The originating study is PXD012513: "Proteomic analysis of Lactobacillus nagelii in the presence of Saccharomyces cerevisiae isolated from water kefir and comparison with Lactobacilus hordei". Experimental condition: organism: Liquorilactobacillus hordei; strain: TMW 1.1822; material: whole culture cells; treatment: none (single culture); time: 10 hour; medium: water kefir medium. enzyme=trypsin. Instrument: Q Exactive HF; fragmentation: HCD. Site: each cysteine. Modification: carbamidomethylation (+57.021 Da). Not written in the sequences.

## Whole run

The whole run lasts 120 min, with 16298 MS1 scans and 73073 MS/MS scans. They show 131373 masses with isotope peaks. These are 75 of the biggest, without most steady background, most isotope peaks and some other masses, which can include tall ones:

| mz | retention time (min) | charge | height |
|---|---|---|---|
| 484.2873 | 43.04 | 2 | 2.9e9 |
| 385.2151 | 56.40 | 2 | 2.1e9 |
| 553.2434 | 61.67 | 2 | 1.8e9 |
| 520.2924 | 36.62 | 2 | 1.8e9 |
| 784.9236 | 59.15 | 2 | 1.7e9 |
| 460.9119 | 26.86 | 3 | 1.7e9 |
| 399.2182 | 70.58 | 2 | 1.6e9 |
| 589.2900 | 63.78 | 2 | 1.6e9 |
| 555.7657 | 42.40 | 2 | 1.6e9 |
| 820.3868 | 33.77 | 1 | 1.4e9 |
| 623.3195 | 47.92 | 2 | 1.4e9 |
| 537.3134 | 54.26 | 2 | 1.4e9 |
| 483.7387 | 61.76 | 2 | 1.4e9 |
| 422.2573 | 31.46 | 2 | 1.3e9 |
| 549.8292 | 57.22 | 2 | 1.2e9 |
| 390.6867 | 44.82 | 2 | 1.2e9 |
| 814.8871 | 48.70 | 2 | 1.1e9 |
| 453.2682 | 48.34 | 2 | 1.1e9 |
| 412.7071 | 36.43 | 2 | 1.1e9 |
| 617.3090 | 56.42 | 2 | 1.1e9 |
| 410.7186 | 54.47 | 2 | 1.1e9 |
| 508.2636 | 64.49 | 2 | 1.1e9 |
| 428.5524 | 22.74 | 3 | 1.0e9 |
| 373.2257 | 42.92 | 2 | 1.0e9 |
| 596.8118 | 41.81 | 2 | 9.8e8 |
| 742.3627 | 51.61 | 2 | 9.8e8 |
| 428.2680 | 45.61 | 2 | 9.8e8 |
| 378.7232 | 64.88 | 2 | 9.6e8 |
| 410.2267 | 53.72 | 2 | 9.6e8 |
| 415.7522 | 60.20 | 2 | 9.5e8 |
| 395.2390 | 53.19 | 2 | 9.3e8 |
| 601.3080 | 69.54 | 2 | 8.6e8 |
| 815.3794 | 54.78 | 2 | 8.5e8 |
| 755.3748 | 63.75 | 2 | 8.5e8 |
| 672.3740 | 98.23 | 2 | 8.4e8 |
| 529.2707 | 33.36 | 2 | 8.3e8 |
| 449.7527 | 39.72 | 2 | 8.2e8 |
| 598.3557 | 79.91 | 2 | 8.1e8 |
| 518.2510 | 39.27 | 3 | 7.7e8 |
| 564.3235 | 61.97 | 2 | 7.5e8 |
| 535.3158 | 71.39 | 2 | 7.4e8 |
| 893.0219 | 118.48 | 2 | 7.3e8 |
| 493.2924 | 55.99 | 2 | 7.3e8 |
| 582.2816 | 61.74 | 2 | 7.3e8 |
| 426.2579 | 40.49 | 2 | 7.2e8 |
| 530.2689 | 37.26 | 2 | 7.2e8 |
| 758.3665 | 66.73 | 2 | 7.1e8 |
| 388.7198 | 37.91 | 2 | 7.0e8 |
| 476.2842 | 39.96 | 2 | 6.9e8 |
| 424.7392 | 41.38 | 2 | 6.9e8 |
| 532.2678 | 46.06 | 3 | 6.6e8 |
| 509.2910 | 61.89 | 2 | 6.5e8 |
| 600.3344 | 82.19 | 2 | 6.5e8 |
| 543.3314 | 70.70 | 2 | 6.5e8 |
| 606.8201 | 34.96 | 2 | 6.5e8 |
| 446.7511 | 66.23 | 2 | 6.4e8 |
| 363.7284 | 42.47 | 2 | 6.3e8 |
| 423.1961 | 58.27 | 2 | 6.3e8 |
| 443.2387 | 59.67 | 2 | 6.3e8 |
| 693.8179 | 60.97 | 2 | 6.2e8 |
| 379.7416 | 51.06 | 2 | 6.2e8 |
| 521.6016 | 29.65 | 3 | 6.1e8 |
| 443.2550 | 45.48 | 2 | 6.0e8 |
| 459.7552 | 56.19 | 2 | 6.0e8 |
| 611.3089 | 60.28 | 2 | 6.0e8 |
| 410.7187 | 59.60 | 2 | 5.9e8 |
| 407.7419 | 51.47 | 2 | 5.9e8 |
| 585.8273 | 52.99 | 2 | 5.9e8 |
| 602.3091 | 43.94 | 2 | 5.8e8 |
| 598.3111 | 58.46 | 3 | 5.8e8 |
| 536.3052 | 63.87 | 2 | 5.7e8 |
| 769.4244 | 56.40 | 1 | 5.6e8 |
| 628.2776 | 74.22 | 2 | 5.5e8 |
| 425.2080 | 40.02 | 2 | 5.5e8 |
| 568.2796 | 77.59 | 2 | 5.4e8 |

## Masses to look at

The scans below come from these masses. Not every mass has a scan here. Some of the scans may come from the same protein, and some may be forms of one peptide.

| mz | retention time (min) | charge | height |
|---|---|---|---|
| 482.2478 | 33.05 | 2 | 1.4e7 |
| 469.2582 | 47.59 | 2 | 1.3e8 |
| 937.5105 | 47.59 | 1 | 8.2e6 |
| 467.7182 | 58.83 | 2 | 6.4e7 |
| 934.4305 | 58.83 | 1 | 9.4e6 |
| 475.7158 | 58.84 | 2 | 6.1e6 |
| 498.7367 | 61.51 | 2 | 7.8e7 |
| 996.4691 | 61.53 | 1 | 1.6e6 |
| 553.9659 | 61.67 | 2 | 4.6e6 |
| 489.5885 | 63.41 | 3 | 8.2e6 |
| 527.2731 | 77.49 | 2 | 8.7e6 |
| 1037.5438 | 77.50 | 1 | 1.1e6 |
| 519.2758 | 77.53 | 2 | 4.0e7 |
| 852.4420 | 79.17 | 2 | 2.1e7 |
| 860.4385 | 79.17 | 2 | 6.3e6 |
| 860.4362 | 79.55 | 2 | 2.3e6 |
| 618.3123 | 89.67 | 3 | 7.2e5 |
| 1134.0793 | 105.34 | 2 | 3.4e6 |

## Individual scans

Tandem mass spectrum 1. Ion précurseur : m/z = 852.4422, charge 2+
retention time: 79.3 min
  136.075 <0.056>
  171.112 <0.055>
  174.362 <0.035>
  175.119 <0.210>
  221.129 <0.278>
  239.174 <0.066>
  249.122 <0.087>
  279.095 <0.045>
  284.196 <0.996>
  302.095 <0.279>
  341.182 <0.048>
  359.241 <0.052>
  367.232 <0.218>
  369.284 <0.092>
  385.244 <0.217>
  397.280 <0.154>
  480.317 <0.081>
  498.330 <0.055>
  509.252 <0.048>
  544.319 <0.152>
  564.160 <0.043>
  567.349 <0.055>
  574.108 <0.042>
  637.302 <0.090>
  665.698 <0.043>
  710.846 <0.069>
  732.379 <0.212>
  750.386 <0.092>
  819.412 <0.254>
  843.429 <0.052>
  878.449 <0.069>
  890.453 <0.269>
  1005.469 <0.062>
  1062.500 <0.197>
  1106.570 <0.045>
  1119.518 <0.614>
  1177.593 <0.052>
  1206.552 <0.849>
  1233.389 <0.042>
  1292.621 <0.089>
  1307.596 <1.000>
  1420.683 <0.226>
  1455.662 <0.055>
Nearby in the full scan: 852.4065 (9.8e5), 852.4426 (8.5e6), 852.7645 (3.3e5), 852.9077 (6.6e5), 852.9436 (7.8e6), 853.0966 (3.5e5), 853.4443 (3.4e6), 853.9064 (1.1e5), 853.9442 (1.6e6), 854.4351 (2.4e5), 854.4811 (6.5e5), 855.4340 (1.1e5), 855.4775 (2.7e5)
Identified fragments:
175.12  y1 +R
359.24  y3 +AI
544.32  y5 +NA
732.38  y7 +GM
819.41  y8 +S
890.45  y9 +A
1005.47  y10 +D
1062.50  y11 +G
1119.52  y12 +G
1206.55  y13 +S
1307.60  y14 +T
1420.68  y15 +L
710.85  y15++
171.11  b2 +IG
284.20  b3 +I
397.28  b4 +L
498.33  b5 +T
480.32  b5-H2O
567.35  b6-H2O
369.28  a4
843.43  p-H2O++
385.24  internal GILT
Proposed peptides:
#1 IGILTSGGDASGMNAAIR | confident
From: ATP-dependent 6-phosphofructokinase (pfkA, A0A3S6QPA1, Liquorilactobacillus hordei)

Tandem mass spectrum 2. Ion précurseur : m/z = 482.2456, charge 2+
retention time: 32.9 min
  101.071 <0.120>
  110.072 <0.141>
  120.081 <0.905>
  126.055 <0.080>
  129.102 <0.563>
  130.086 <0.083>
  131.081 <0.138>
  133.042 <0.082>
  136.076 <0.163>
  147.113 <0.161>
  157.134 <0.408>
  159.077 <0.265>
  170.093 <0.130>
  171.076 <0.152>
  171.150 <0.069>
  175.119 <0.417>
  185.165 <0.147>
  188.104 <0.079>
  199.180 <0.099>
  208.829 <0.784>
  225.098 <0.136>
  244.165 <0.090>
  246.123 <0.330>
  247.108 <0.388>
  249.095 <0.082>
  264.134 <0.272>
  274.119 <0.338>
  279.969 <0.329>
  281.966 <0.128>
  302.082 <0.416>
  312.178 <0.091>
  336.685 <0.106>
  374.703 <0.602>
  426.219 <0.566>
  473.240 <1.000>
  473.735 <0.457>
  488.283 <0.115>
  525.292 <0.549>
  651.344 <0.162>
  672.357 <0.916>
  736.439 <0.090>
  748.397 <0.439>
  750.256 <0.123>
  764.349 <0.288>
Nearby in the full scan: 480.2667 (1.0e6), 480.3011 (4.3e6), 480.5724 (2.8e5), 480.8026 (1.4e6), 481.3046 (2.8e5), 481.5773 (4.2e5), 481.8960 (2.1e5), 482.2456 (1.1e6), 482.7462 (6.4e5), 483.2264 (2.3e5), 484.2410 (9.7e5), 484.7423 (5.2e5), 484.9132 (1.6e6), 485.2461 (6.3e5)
Identified fragments: none
Proposed peptides: unassigned

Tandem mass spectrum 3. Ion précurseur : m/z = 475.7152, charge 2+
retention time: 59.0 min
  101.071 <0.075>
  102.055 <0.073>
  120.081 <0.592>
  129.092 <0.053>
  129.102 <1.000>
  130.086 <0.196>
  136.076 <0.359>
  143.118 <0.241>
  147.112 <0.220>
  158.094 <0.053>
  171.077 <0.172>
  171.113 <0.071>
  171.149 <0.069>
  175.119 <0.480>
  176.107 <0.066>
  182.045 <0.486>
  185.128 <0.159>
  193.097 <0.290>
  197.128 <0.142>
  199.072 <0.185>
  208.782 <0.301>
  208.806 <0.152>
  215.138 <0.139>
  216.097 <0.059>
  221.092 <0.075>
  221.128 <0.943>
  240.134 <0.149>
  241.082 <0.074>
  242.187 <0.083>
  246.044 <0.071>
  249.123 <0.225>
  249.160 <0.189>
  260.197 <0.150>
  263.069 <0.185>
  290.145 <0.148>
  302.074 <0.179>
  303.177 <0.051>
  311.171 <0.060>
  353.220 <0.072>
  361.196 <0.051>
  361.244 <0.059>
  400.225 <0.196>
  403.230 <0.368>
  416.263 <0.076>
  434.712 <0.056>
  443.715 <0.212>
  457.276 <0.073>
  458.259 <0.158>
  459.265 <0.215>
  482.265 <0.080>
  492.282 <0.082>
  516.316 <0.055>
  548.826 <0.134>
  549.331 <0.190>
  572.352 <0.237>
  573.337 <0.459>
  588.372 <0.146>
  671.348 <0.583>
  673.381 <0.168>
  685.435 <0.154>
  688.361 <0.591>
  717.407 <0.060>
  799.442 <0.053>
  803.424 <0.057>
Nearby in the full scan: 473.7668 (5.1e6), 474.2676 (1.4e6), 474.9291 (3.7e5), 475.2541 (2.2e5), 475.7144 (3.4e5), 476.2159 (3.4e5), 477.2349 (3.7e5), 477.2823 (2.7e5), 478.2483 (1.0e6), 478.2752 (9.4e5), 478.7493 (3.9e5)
Identified fragments:
175.12  y1 +R
290.15  y2 +D
403.23  y3 +I
516.32  y4 +I
573.34  y5 +G
688.36  y6 +D
263.07  b2 +DM[Oxidation]
158.09  y1-NH3
199.07  b2-CH4SO
443.72  p-CH4SO++
Proposed peptides:
#1 DM[Oxidation]DGIIDR | confident
From: ATP-dependent 6-phosphofructokinase (pfkA, A0A3S6QPA1, Liquorilactobacillus hordei)

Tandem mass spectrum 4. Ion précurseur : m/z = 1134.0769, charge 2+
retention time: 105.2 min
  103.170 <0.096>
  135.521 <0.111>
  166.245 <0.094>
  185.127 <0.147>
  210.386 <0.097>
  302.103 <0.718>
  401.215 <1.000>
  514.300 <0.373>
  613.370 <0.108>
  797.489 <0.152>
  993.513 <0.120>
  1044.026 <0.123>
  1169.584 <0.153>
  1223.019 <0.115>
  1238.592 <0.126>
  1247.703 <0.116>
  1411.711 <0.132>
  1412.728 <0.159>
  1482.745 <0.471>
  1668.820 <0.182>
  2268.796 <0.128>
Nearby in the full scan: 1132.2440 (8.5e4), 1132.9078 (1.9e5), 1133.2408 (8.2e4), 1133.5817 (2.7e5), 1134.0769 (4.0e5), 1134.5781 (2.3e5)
Identified fragments:
401.22  y3 +PER
514.30  y4 +I
613.37  y5 +V
797.49  y7 +AI
1411.71  y14
1482.75  y15 +A
1668.82  y16 +W
185.13  internal IA
Proposed peptides:
#1 GAGDIALWAGNAADADAIVIPER picked at isotope +1 | probable
From: ATP-dependent 6-phosphofructokinase (pfkA, A0A3S6QPA1, Liquorilactobacillus hordei)

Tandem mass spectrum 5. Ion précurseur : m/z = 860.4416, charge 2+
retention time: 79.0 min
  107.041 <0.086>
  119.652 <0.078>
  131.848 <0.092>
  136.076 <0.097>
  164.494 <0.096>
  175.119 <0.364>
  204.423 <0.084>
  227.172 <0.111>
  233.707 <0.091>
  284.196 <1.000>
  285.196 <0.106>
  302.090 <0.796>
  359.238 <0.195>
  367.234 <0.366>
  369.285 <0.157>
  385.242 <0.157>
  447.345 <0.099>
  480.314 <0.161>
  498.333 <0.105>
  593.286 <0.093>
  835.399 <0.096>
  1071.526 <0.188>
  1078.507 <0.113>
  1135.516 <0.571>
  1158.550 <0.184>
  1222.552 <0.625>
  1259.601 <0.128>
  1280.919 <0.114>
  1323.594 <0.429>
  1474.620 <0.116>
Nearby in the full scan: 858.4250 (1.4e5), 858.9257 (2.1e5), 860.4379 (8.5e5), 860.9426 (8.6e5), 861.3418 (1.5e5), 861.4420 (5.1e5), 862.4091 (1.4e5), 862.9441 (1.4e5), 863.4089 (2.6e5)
Against scan 1, this peptide measures about 16.00 Da heavier. Shared peaks include that scan's b3, b5, y1 and y3. Moved by the same mass: scan 1's y8 to 835.40, y11 to 1078.51, y12 to 1135.52, y13 to 1222.55, y14 to 1323.59.
Identified fragments:
175.12  y1 +R
359.24  y3 +AI
835.40  y8
1078.51  y11 +GDA
1135.52  y12 +G
1222.55  y13 +S
1323.59  y14 +T
284.20  b3 +IGI
498.33  b5 +LT
1259.60  y14-CH4SO
480.31  b5-H2O
1158.55  b13-H2O
385.24  internal GILT
Proposed peptides:
#1 IGILTSGGDASGM[Oxidation]NAAIR | possible
#2 IGILTSGGDSSGMNAAIR | unlikely
Different peptides fit this precursor.
From: ATP-dependent 6-phosphofructokinase (pfkA, A0A3S6QPA1, Liquorilactobacillus hordei), if the peptide is right

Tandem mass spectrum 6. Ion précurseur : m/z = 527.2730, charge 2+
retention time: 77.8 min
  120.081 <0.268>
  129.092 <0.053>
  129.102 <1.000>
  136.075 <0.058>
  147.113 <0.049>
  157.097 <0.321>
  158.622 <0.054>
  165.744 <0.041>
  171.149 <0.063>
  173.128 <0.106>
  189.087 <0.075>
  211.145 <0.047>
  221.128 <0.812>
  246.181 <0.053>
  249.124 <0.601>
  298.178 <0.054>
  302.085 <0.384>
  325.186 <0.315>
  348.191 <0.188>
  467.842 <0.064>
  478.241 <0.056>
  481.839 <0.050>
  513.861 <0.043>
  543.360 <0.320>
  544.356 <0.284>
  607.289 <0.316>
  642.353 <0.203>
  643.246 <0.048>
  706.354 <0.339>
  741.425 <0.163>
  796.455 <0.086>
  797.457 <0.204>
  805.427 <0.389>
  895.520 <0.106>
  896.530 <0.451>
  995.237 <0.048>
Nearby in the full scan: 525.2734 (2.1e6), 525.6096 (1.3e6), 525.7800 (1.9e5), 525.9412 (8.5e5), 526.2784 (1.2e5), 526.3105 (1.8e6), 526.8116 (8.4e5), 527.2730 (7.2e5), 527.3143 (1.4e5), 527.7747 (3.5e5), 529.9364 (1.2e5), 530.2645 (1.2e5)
Identified fragments:
478.24  y4
607.29  y5 +E
706.35  y6 +V
805.43  y7 +V
249.12  b2 +TF
348.19  b3 +V
642.35  y6-CH4SO
741.43  y7-CH4SO
221.13  a2
120.08  imm(F)
Proposed peptides:
#1 TFVVEVM[Oxidation]GR | confident
From: ATP-dependent 6-phosphofructokinase (pfkA, A0A3S6QPA1, Liquorilactobacillus hordei)

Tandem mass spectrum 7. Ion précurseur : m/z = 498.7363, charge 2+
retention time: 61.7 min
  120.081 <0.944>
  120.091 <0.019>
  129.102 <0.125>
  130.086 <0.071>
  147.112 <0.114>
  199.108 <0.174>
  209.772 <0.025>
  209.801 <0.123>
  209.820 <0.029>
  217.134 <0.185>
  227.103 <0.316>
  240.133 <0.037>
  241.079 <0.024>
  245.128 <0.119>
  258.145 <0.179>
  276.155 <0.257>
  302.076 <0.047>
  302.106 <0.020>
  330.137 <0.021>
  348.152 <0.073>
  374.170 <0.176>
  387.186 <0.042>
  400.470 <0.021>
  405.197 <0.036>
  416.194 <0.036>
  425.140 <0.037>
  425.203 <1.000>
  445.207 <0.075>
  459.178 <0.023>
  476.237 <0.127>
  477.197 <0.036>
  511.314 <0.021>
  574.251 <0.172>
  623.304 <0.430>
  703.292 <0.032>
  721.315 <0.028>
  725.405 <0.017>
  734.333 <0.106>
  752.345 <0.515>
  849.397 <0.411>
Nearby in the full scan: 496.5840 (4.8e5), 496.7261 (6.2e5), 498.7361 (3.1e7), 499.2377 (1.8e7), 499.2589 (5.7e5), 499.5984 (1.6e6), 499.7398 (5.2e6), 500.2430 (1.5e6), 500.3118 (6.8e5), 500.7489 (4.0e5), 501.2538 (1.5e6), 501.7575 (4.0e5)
Identified fragments:
147.11  y1 +K
276.16  y2 +E
405.20  y3 +E
476.24  y4 +A
623.30  y5 +F
752.35  y6 +E
849.40  y7 +P
425.20  y7++
245.13  b2 +FP
374.17  b3 +E
721.32  b6 +FAE
129.10  y1-H2O
130.09  y1-NH3
258.15  y2-H2O
387.19  y3-H2O
734.33  y6-H2O
416.19  y7-H2O++
217.13  a2
199.11  internal PE-CO
227.10  internal PE
348.15  internal EFA
445.21  internal PEFA
477.20  internal EFAE
574.25  internal PEFAE
703.29  internal PEFAEE
120.08  imm(F)
Proposed peptides:
#1 FPEFAEEK | confident
From: ATP-dependent 6-phosphofructokinase (pfkA, A0A3S6QPA1, Liquorilactobacillus hordei)

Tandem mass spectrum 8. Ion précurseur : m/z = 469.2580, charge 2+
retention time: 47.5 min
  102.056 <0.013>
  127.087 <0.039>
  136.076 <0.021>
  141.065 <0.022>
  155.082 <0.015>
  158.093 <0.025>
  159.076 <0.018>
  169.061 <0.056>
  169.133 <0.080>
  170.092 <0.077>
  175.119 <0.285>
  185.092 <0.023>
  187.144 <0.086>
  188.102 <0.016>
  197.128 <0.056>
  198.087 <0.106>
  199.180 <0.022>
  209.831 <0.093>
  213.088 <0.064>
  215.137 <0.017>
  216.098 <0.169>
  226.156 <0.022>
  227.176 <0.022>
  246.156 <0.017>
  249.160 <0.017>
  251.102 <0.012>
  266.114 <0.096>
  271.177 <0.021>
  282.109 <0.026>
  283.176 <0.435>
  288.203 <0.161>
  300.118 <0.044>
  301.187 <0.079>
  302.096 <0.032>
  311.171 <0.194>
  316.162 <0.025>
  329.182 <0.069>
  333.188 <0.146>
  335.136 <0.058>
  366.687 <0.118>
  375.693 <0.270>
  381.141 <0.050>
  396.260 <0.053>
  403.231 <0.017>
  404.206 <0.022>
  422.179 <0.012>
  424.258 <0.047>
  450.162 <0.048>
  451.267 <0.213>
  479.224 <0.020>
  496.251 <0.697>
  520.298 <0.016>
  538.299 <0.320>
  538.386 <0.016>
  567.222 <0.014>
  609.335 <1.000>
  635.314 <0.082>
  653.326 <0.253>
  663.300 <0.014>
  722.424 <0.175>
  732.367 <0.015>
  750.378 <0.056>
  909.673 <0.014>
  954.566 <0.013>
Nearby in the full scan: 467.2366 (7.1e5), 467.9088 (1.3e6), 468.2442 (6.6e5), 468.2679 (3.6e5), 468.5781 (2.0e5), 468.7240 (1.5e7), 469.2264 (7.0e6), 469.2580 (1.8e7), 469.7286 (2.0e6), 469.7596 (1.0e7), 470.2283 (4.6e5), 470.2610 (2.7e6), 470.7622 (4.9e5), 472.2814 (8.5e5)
Identified fragments:
175.12  y1 +R
246.16  y2 +A
333.19  y3 +S
496.25  y4 +Y
609.34  y5 +L
722.42  y6 +I
216.10  b3 +GGT
329.18  b4 +I
158.09  y1-NH3
316.16  y3-NH3
479.22  y4-NH3
403.23  y7-H2O++
198.09  b3-H2O
311.17  b4-H2O
424.26  b5-H2O
188.10  a3
301.19  a4
141.07  internal GT-H2O
159.08  internal GT
187.14  internal TI-CO
197.13  internal TI-H2O
199.18  internal IL-CO
215.14  internal TI
227.18  internal IL
251.10  internal YS
136.08  imm(Y)
Proposed peptides:
#1 GGTILYSAR | confident
From: ATP-dependent 6-phosphofructokinase (pfkA, A0A3S6QPA1, Liquorilactobacillus hordei)
Likely also present: EGPDSYLR, charge 2, m/z 468.72; its peaks: y2 288.20, y3 451.27, y4 538.30, y5 653.33, y6 750.38

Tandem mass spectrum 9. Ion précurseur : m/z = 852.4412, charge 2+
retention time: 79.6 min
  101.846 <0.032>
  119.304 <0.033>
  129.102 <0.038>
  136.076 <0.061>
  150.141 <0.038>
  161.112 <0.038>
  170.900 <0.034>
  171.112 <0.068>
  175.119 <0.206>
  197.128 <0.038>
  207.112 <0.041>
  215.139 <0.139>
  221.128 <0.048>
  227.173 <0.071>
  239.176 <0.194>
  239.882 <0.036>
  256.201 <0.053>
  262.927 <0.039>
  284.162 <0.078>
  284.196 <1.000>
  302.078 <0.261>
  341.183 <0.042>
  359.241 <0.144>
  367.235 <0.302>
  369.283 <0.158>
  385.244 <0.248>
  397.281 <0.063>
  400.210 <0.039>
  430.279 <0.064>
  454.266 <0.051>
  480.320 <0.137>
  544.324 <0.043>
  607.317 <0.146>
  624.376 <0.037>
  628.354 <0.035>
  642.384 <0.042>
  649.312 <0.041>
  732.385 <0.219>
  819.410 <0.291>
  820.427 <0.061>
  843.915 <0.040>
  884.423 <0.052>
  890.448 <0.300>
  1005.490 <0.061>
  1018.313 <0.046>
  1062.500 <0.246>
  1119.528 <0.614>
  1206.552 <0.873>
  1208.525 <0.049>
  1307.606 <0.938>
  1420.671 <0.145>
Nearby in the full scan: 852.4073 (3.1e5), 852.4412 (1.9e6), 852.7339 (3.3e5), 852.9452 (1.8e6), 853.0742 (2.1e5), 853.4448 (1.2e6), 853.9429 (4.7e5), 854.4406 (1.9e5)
The same precursor as scan 1 and at about the same time. Shared peaks include that scan's y8, y9, y10, y11, y12, y13, y14 and y15.
Identified fragments:
175.12  y1 +R
359.24  y3 +AI
430.28  y4 +A
544.32  y5 +N
732.39  y7 +GM
819.41  y8 +S
890.45  y9 +A
1005.49  y10 +D
1062.50  y11 +G
1119.53  y12 +G
1206.55  y13 +S
1307.61  y14 +T
1420.67  y15 +L
171.11  b2 +IG
284.20  b3 +I
397.28  b4 +L
642.38  b7 +TSG
480.32  b5-H2O
624.38  b7-H2O
256.20  a3
843.92  p-NH3++
197.13  internal LT-H2O
215.14  internal LT
227.17  internal IL
385.24  internal GILT
Proposed peptides:
#1 IGILTSGGDASGMNAAIR | confident
From: ATP-dependent 6-phosphofructokinase (pfkA, A0A3S6QPA1, Liquorilactobacillus hordei)

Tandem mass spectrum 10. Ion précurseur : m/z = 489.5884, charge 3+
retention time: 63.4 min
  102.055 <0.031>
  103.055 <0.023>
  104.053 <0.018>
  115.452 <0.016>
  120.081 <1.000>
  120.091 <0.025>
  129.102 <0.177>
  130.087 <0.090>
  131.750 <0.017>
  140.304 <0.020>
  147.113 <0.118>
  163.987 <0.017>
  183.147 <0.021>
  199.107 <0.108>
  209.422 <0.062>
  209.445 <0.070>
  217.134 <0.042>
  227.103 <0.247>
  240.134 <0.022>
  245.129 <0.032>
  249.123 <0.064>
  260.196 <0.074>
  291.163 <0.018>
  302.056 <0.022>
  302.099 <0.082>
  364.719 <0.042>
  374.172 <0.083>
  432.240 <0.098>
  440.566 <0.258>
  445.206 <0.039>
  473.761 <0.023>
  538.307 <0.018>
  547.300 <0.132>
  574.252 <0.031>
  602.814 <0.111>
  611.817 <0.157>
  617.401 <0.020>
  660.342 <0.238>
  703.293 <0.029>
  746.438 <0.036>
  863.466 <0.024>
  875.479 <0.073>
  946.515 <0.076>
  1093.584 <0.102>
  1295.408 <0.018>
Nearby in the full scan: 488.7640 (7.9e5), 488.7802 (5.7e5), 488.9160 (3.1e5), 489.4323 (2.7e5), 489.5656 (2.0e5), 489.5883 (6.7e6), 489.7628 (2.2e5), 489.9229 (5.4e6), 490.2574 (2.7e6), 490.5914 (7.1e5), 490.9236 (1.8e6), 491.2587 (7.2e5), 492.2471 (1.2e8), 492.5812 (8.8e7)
Relative to scan 7, this peptide measures about 470.29 Da heavier. Shared peaks include scan 7's b2, b3 and y1. Shifted by that mass, divided by the ion's charge: that scan's y2 to 746.44 (y6 here), y3 to 875.48 (y7 here), y4 to 946.52 (y8 here), y5 to 1093.58 (y9 here), y7++ to 660.34 (y11++ here).
Identified fragments:
147.11  y1 +K
260.20  y2 +L
617.40  y5 +KTQ
746.44  y6 +E
875.48  y7 +E
946.52  y8 +A
473.76  y8++
1093.58  y9 +F
547.30  y9++
611.82  y10++ +E
660.34  y11++ +P
440.57  y11+++
245.13  b2 +FP
374.17  b3 +E
129.10  y1-H2O
130.09  y1-NH3
364.72  y6-H2O++
602.81  y10-H2O++
217.13  a2
199.11  internal PE-CO
227.10  internal PE
445.21  internal PEFA
574.25  internal PEFAE
703.29  internal PEFAEE
102.06  imm(E)
120.08  imm(F)
Proposed peptides:
#1 FPEFAEEKTQLK | confident
From: ATP-dependent 6-phosphofructokinase (pfkA, A0A3S6QPA1, Liquorilactobacillus hordei)

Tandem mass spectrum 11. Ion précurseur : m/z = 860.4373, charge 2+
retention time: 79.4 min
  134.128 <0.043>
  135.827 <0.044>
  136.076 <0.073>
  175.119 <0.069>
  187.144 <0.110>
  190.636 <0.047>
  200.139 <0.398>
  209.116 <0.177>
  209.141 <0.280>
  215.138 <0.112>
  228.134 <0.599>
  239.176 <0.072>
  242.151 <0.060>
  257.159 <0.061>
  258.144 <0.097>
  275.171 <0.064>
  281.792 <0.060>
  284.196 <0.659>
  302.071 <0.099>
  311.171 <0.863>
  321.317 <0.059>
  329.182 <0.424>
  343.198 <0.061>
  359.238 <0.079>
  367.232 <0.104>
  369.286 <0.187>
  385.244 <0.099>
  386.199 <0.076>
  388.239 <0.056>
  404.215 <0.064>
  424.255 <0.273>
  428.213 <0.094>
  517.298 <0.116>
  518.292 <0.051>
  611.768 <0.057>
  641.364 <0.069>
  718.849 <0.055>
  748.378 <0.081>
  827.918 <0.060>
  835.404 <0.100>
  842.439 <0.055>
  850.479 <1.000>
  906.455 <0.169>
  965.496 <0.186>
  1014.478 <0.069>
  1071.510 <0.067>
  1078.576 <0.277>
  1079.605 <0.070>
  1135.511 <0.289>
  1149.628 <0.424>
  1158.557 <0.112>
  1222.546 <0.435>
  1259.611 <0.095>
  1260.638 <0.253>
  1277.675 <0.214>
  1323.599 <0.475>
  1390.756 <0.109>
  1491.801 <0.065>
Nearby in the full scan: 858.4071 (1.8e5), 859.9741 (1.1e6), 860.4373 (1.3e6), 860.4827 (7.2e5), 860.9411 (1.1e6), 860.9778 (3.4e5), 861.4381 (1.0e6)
Against scan 1, this peptide measures about 15.99 Da heavier. The peaks in common include scan 1's b3, y1 and y3. Shifted by that mass: that scan's y7 to 748.38, y8 to 835.40, y9 to 906.46, y12 to 1135.51, y13 to 1222.55.
Identified fragments:
175.12  y1 +R
359.24  y3 +AI
748.38  y7
835.40  y8 +S
906.46  y9 +A
1135.51  y12 +GGD
1222.55  y13 +S
611.77  y13++
1323.60  y14 +T
718.85  y15++ +L
284.20  b3 +IGI
1071.51  y12-CH4SO
1158.56  b13-H2O
385.24  internal GILT
Proposed peptides:
#1 IGILTSGGDASGM[Oxidation]NAAIR | confident
From: ATP-dependent 6-phosphofructokinase (pfkA, A0A3S6QPA1, Liquorilactobacillus hordei)
Likely also present: NLTIQAIDPHVIEQK, charge 2, m/z 859.98; its peaks: b2 228.13, y2 275.17, b3 329.18, y3 404.22, y4 517.30, b6 641.36, y7 850.48, y10 1149.63, y11 1277.68

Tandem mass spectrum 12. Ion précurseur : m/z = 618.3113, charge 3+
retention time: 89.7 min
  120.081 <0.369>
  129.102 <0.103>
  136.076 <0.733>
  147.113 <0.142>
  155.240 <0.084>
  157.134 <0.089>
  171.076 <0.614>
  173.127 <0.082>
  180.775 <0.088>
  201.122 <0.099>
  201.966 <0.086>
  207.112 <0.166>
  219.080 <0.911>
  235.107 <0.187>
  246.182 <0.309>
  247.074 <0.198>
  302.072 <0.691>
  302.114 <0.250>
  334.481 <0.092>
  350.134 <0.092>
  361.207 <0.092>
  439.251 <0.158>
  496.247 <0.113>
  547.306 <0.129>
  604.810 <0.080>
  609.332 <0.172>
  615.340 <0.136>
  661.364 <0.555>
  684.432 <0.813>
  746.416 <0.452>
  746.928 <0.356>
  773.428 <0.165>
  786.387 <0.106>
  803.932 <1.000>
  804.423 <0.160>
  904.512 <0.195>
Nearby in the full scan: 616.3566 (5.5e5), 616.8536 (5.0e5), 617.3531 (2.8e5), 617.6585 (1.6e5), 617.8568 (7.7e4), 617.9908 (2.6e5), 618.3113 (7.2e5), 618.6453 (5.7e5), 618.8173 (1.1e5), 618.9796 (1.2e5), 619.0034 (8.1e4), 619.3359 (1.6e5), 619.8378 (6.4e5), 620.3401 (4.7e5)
Identified fragments:
496.25  y4
609.33  y5 +L
547.31  y10++
661.36  y12++ +ID
746.42  y14++ +GI
803.93  y15++ +D
247.07  b2 +DM
219.08  a2
136.08  imm(Y)
Proposed peptides:
#1 DMDGIIDRGGTILYSAR | probable
From: ATP-dependent 6-phosphofructokinase (pfkA, A0A3S6QPA1, Liquorilactobacillus hordei)

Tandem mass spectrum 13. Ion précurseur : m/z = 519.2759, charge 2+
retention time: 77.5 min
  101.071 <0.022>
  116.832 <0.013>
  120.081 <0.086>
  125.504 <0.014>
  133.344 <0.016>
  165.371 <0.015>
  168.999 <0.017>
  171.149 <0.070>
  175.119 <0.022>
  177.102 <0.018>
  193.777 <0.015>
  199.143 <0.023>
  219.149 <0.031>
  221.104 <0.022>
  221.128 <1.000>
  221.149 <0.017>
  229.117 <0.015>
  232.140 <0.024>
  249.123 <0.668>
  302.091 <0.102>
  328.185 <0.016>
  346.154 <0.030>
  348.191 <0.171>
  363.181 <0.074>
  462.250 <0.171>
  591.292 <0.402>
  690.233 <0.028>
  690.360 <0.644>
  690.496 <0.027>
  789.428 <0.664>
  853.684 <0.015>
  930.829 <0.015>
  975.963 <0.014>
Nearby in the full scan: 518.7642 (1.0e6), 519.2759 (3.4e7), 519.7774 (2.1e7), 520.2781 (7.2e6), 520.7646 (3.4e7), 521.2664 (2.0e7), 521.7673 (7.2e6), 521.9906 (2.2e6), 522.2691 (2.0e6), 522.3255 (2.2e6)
Against scan 6, this peptide measures about 15.99 Da lighter. Recurring here: scan 6's b2 and b3. Shifted by that mass: scan 6's y4 to 462.25, y5 to 591.29, y6 to 690.36, y7 to 789.43.
Identified fragments:
175.12  y1 +R
232.14  y2 +G
363.18  y3 +M
462.25  y4 +V
591.29  y5 +E
690.36  y6 +V
789.43  y7 +V
249.12  b2 +TF
348.19  b3 +V
346.15  y3-NH3
221.13  a2
171.15  internal VV-CO
199.14  internal VV
229.12  internal VE
328.19  internal VVE
120.08  imm(F)
Proposed peptides:
#1 TFVVEVMGR | confident
From: ATP-dependent 6-phosphofructokinase (pfkA, A0A3S6QPA1, Liquorilactobacillus hordei)

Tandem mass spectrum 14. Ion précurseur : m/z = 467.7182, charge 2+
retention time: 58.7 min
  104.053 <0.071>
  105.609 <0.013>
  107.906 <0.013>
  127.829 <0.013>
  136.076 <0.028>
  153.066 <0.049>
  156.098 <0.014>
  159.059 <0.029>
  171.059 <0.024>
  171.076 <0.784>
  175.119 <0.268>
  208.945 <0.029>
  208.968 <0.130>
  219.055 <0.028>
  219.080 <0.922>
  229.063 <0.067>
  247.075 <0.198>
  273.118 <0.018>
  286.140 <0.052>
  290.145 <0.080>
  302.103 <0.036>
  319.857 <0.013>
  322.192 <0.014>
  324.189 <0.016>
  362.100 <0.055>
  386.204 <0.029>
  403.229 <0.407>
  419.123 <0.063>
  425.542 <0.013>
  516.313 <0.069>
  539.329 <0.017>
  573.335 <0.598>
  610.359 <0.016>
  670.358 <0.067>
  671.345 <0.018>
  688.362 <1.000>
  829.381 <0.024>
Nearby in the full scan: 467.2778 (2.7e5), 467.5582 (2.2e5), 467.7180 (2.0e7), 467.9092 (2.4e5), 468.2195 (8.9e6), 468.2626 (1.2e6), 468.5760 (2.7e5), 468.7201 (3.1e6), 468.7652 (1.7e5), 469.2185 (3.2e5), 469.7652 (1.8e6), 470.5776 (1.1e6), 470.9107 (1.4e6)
Compared with scan 3, the neutral mass is about 15.99 Da lighter. Recurring here: scan 3's y1, y2, y3, y4, y5 and y6. Shifted by that mass: scan 3's b2 to 247.08.
Identified fragments:
175.12  y1 +R
290.15  y2 +D
403.23  y3 +I
516.31  y4 +I
573.34  y5 +G
688.36  y6 +D
247.08  b2 +DM
362.10  b3 +D
419.12  b4 +G
273.12  y2-NH3
386.20  y3-NH3
670.36  y6-H2O
229.06  b2-H2O
219.08  a2
286.14  internal DGI
104.05  imm(M)
Proposed peptides:
#1 DMDGIIDR | confident
From: ATP-dependent 6-phosphofructokinase (pfkA, A0A3S6QPA1, Liquorilactobacillus hordei)

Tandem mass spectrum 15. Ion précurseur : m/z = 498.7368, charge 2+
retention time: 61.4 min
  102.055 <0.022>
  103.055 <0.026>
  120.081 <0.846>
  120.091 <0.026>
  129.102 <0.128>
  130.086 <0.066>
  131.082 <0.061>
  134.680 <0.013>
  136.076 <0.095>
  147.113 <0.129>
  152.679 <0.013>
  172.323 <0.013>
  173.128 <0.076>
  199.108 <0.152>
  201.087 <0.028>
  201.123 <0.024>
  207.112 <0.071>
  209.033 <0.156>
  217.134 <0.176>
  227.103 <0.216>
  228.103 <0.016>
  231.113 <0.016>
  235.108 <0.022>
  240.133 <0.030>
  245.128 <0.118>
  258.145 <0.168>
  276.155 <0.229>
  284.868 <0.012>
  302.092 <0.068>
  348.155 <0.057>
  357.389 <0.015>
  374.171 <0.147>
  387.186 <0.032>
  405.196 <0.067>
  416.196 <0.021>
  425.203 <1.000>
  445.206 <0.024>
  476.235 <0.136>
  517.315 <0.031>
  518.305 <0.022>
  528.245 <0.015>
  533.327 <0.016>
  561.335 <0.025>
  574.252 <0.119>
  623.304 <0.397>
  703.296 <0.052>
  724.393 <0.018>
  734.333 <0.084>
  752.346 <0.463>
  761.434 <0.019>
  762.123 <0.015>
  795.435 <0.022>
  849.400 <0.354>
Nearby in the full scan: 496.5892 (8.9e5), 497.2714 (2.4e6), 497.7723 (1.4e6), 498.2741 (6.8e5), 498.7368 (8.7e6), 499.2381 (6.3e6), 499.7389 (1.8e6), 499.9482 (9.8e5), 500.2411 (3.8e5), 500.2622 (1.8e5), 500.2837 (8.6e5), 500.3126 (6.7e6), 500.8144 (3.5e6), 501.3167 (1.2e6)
Same precursor as scan 7 and at about the same time. Recurring here: that scan's y1, y2, y3, y4, y5, y6, y7 and y7++.
Identified fragments:
147.11  y1 +K
276.16  y2 +E
405.20  y3 +E
476.24  y4 +A
623.30  y5 +F
752.35  y6 +E
849.40  y7 +P
425.20  y7++
245.13  b2 +FP
374.17  b3 +E
129.10  y1-H2O
130.09  y1-NH3
258.15  y2-H2O
387.19  y3-H2O
734.33  y6-H2O
416.20  y7-H2O++
217.13  a2
199.11  internal PE-CO
201.09  internal AE
227.10  internal PE
348.16  internal EFA
445.21  internal PEFA
574.25  internal PEFAE
703.30  internal PEFAEE
102.06  imm(E)
120.08  imm(F)
Proposed peptides:
#1 FPEFAEEK | confident
From: ATP-dependent 6-phosphofructokinase (pfkA, A0A3S6QPA1, Liquorilactobacillus hordei)

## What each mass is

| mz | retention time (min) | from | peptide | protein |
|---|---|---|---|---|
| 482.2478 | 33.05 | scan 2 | unlabelled | - |
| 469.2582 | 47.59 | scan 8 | GGTILYSAR | pfkA |
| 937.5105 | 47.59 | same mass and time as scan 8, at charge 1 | GGTILYSAR | pfkA |
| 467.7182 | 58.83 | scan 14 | DMDGIIDR | pfkA |
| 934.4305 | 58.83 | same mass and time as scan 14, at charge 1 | DMDGIIDR | pfkA |
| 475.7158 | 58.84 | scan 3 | DM[Oxidation]DGIIDR | pfkA |
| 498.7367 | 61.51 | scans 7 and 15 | FPEFAEEK | pfkA |
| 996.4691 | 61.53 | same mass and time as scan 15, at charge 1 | FPEFAEEK | pfkA |
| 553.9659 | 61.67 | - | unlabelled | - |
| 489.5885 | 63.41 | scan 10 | FPEFAEEKTQLK | pfkA |
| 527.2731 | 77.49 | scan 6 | TFVVEVM[Oxidation]GR | pfkA |
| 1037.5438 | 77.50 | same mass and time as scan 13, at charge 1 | TFVVEVMGR | pfkA |
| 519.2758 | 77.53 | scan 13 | TFVVEVMGR | pfkA |
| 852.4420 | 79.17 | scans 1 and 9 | IGILTSGGDASGMNAAIR | pfkA |
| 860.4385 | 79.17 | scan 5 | IGILTSGGDASGM[Oxidation]NAAIR (uncertain) | pfkA, if the peptide is right |
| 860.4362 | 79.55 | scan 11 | IGILTSGGDASGM[Oxidation]NAAIR | pfkA |
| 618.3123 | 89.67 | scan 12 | DMDGIIDRGGTILYSAR | pfkA |
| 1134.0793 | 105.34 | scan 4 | GAGDIALWAGNAADADAIVIPER picked at isotope +1 | pfkA |

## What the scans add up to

- Scans 1, 3, 4, 6, 7, 8, 9, 10, 11, 12, 13, 14 and 15: 8 peptides of ATP-dependent 6-phosphofructokinase (pfkA, A0A3S6QPA1, Liquorilactobacillus hordei). These scans cover residues 4-21, 56-84 and 163-194 of its 320 residues. Scan 5 may belong here too.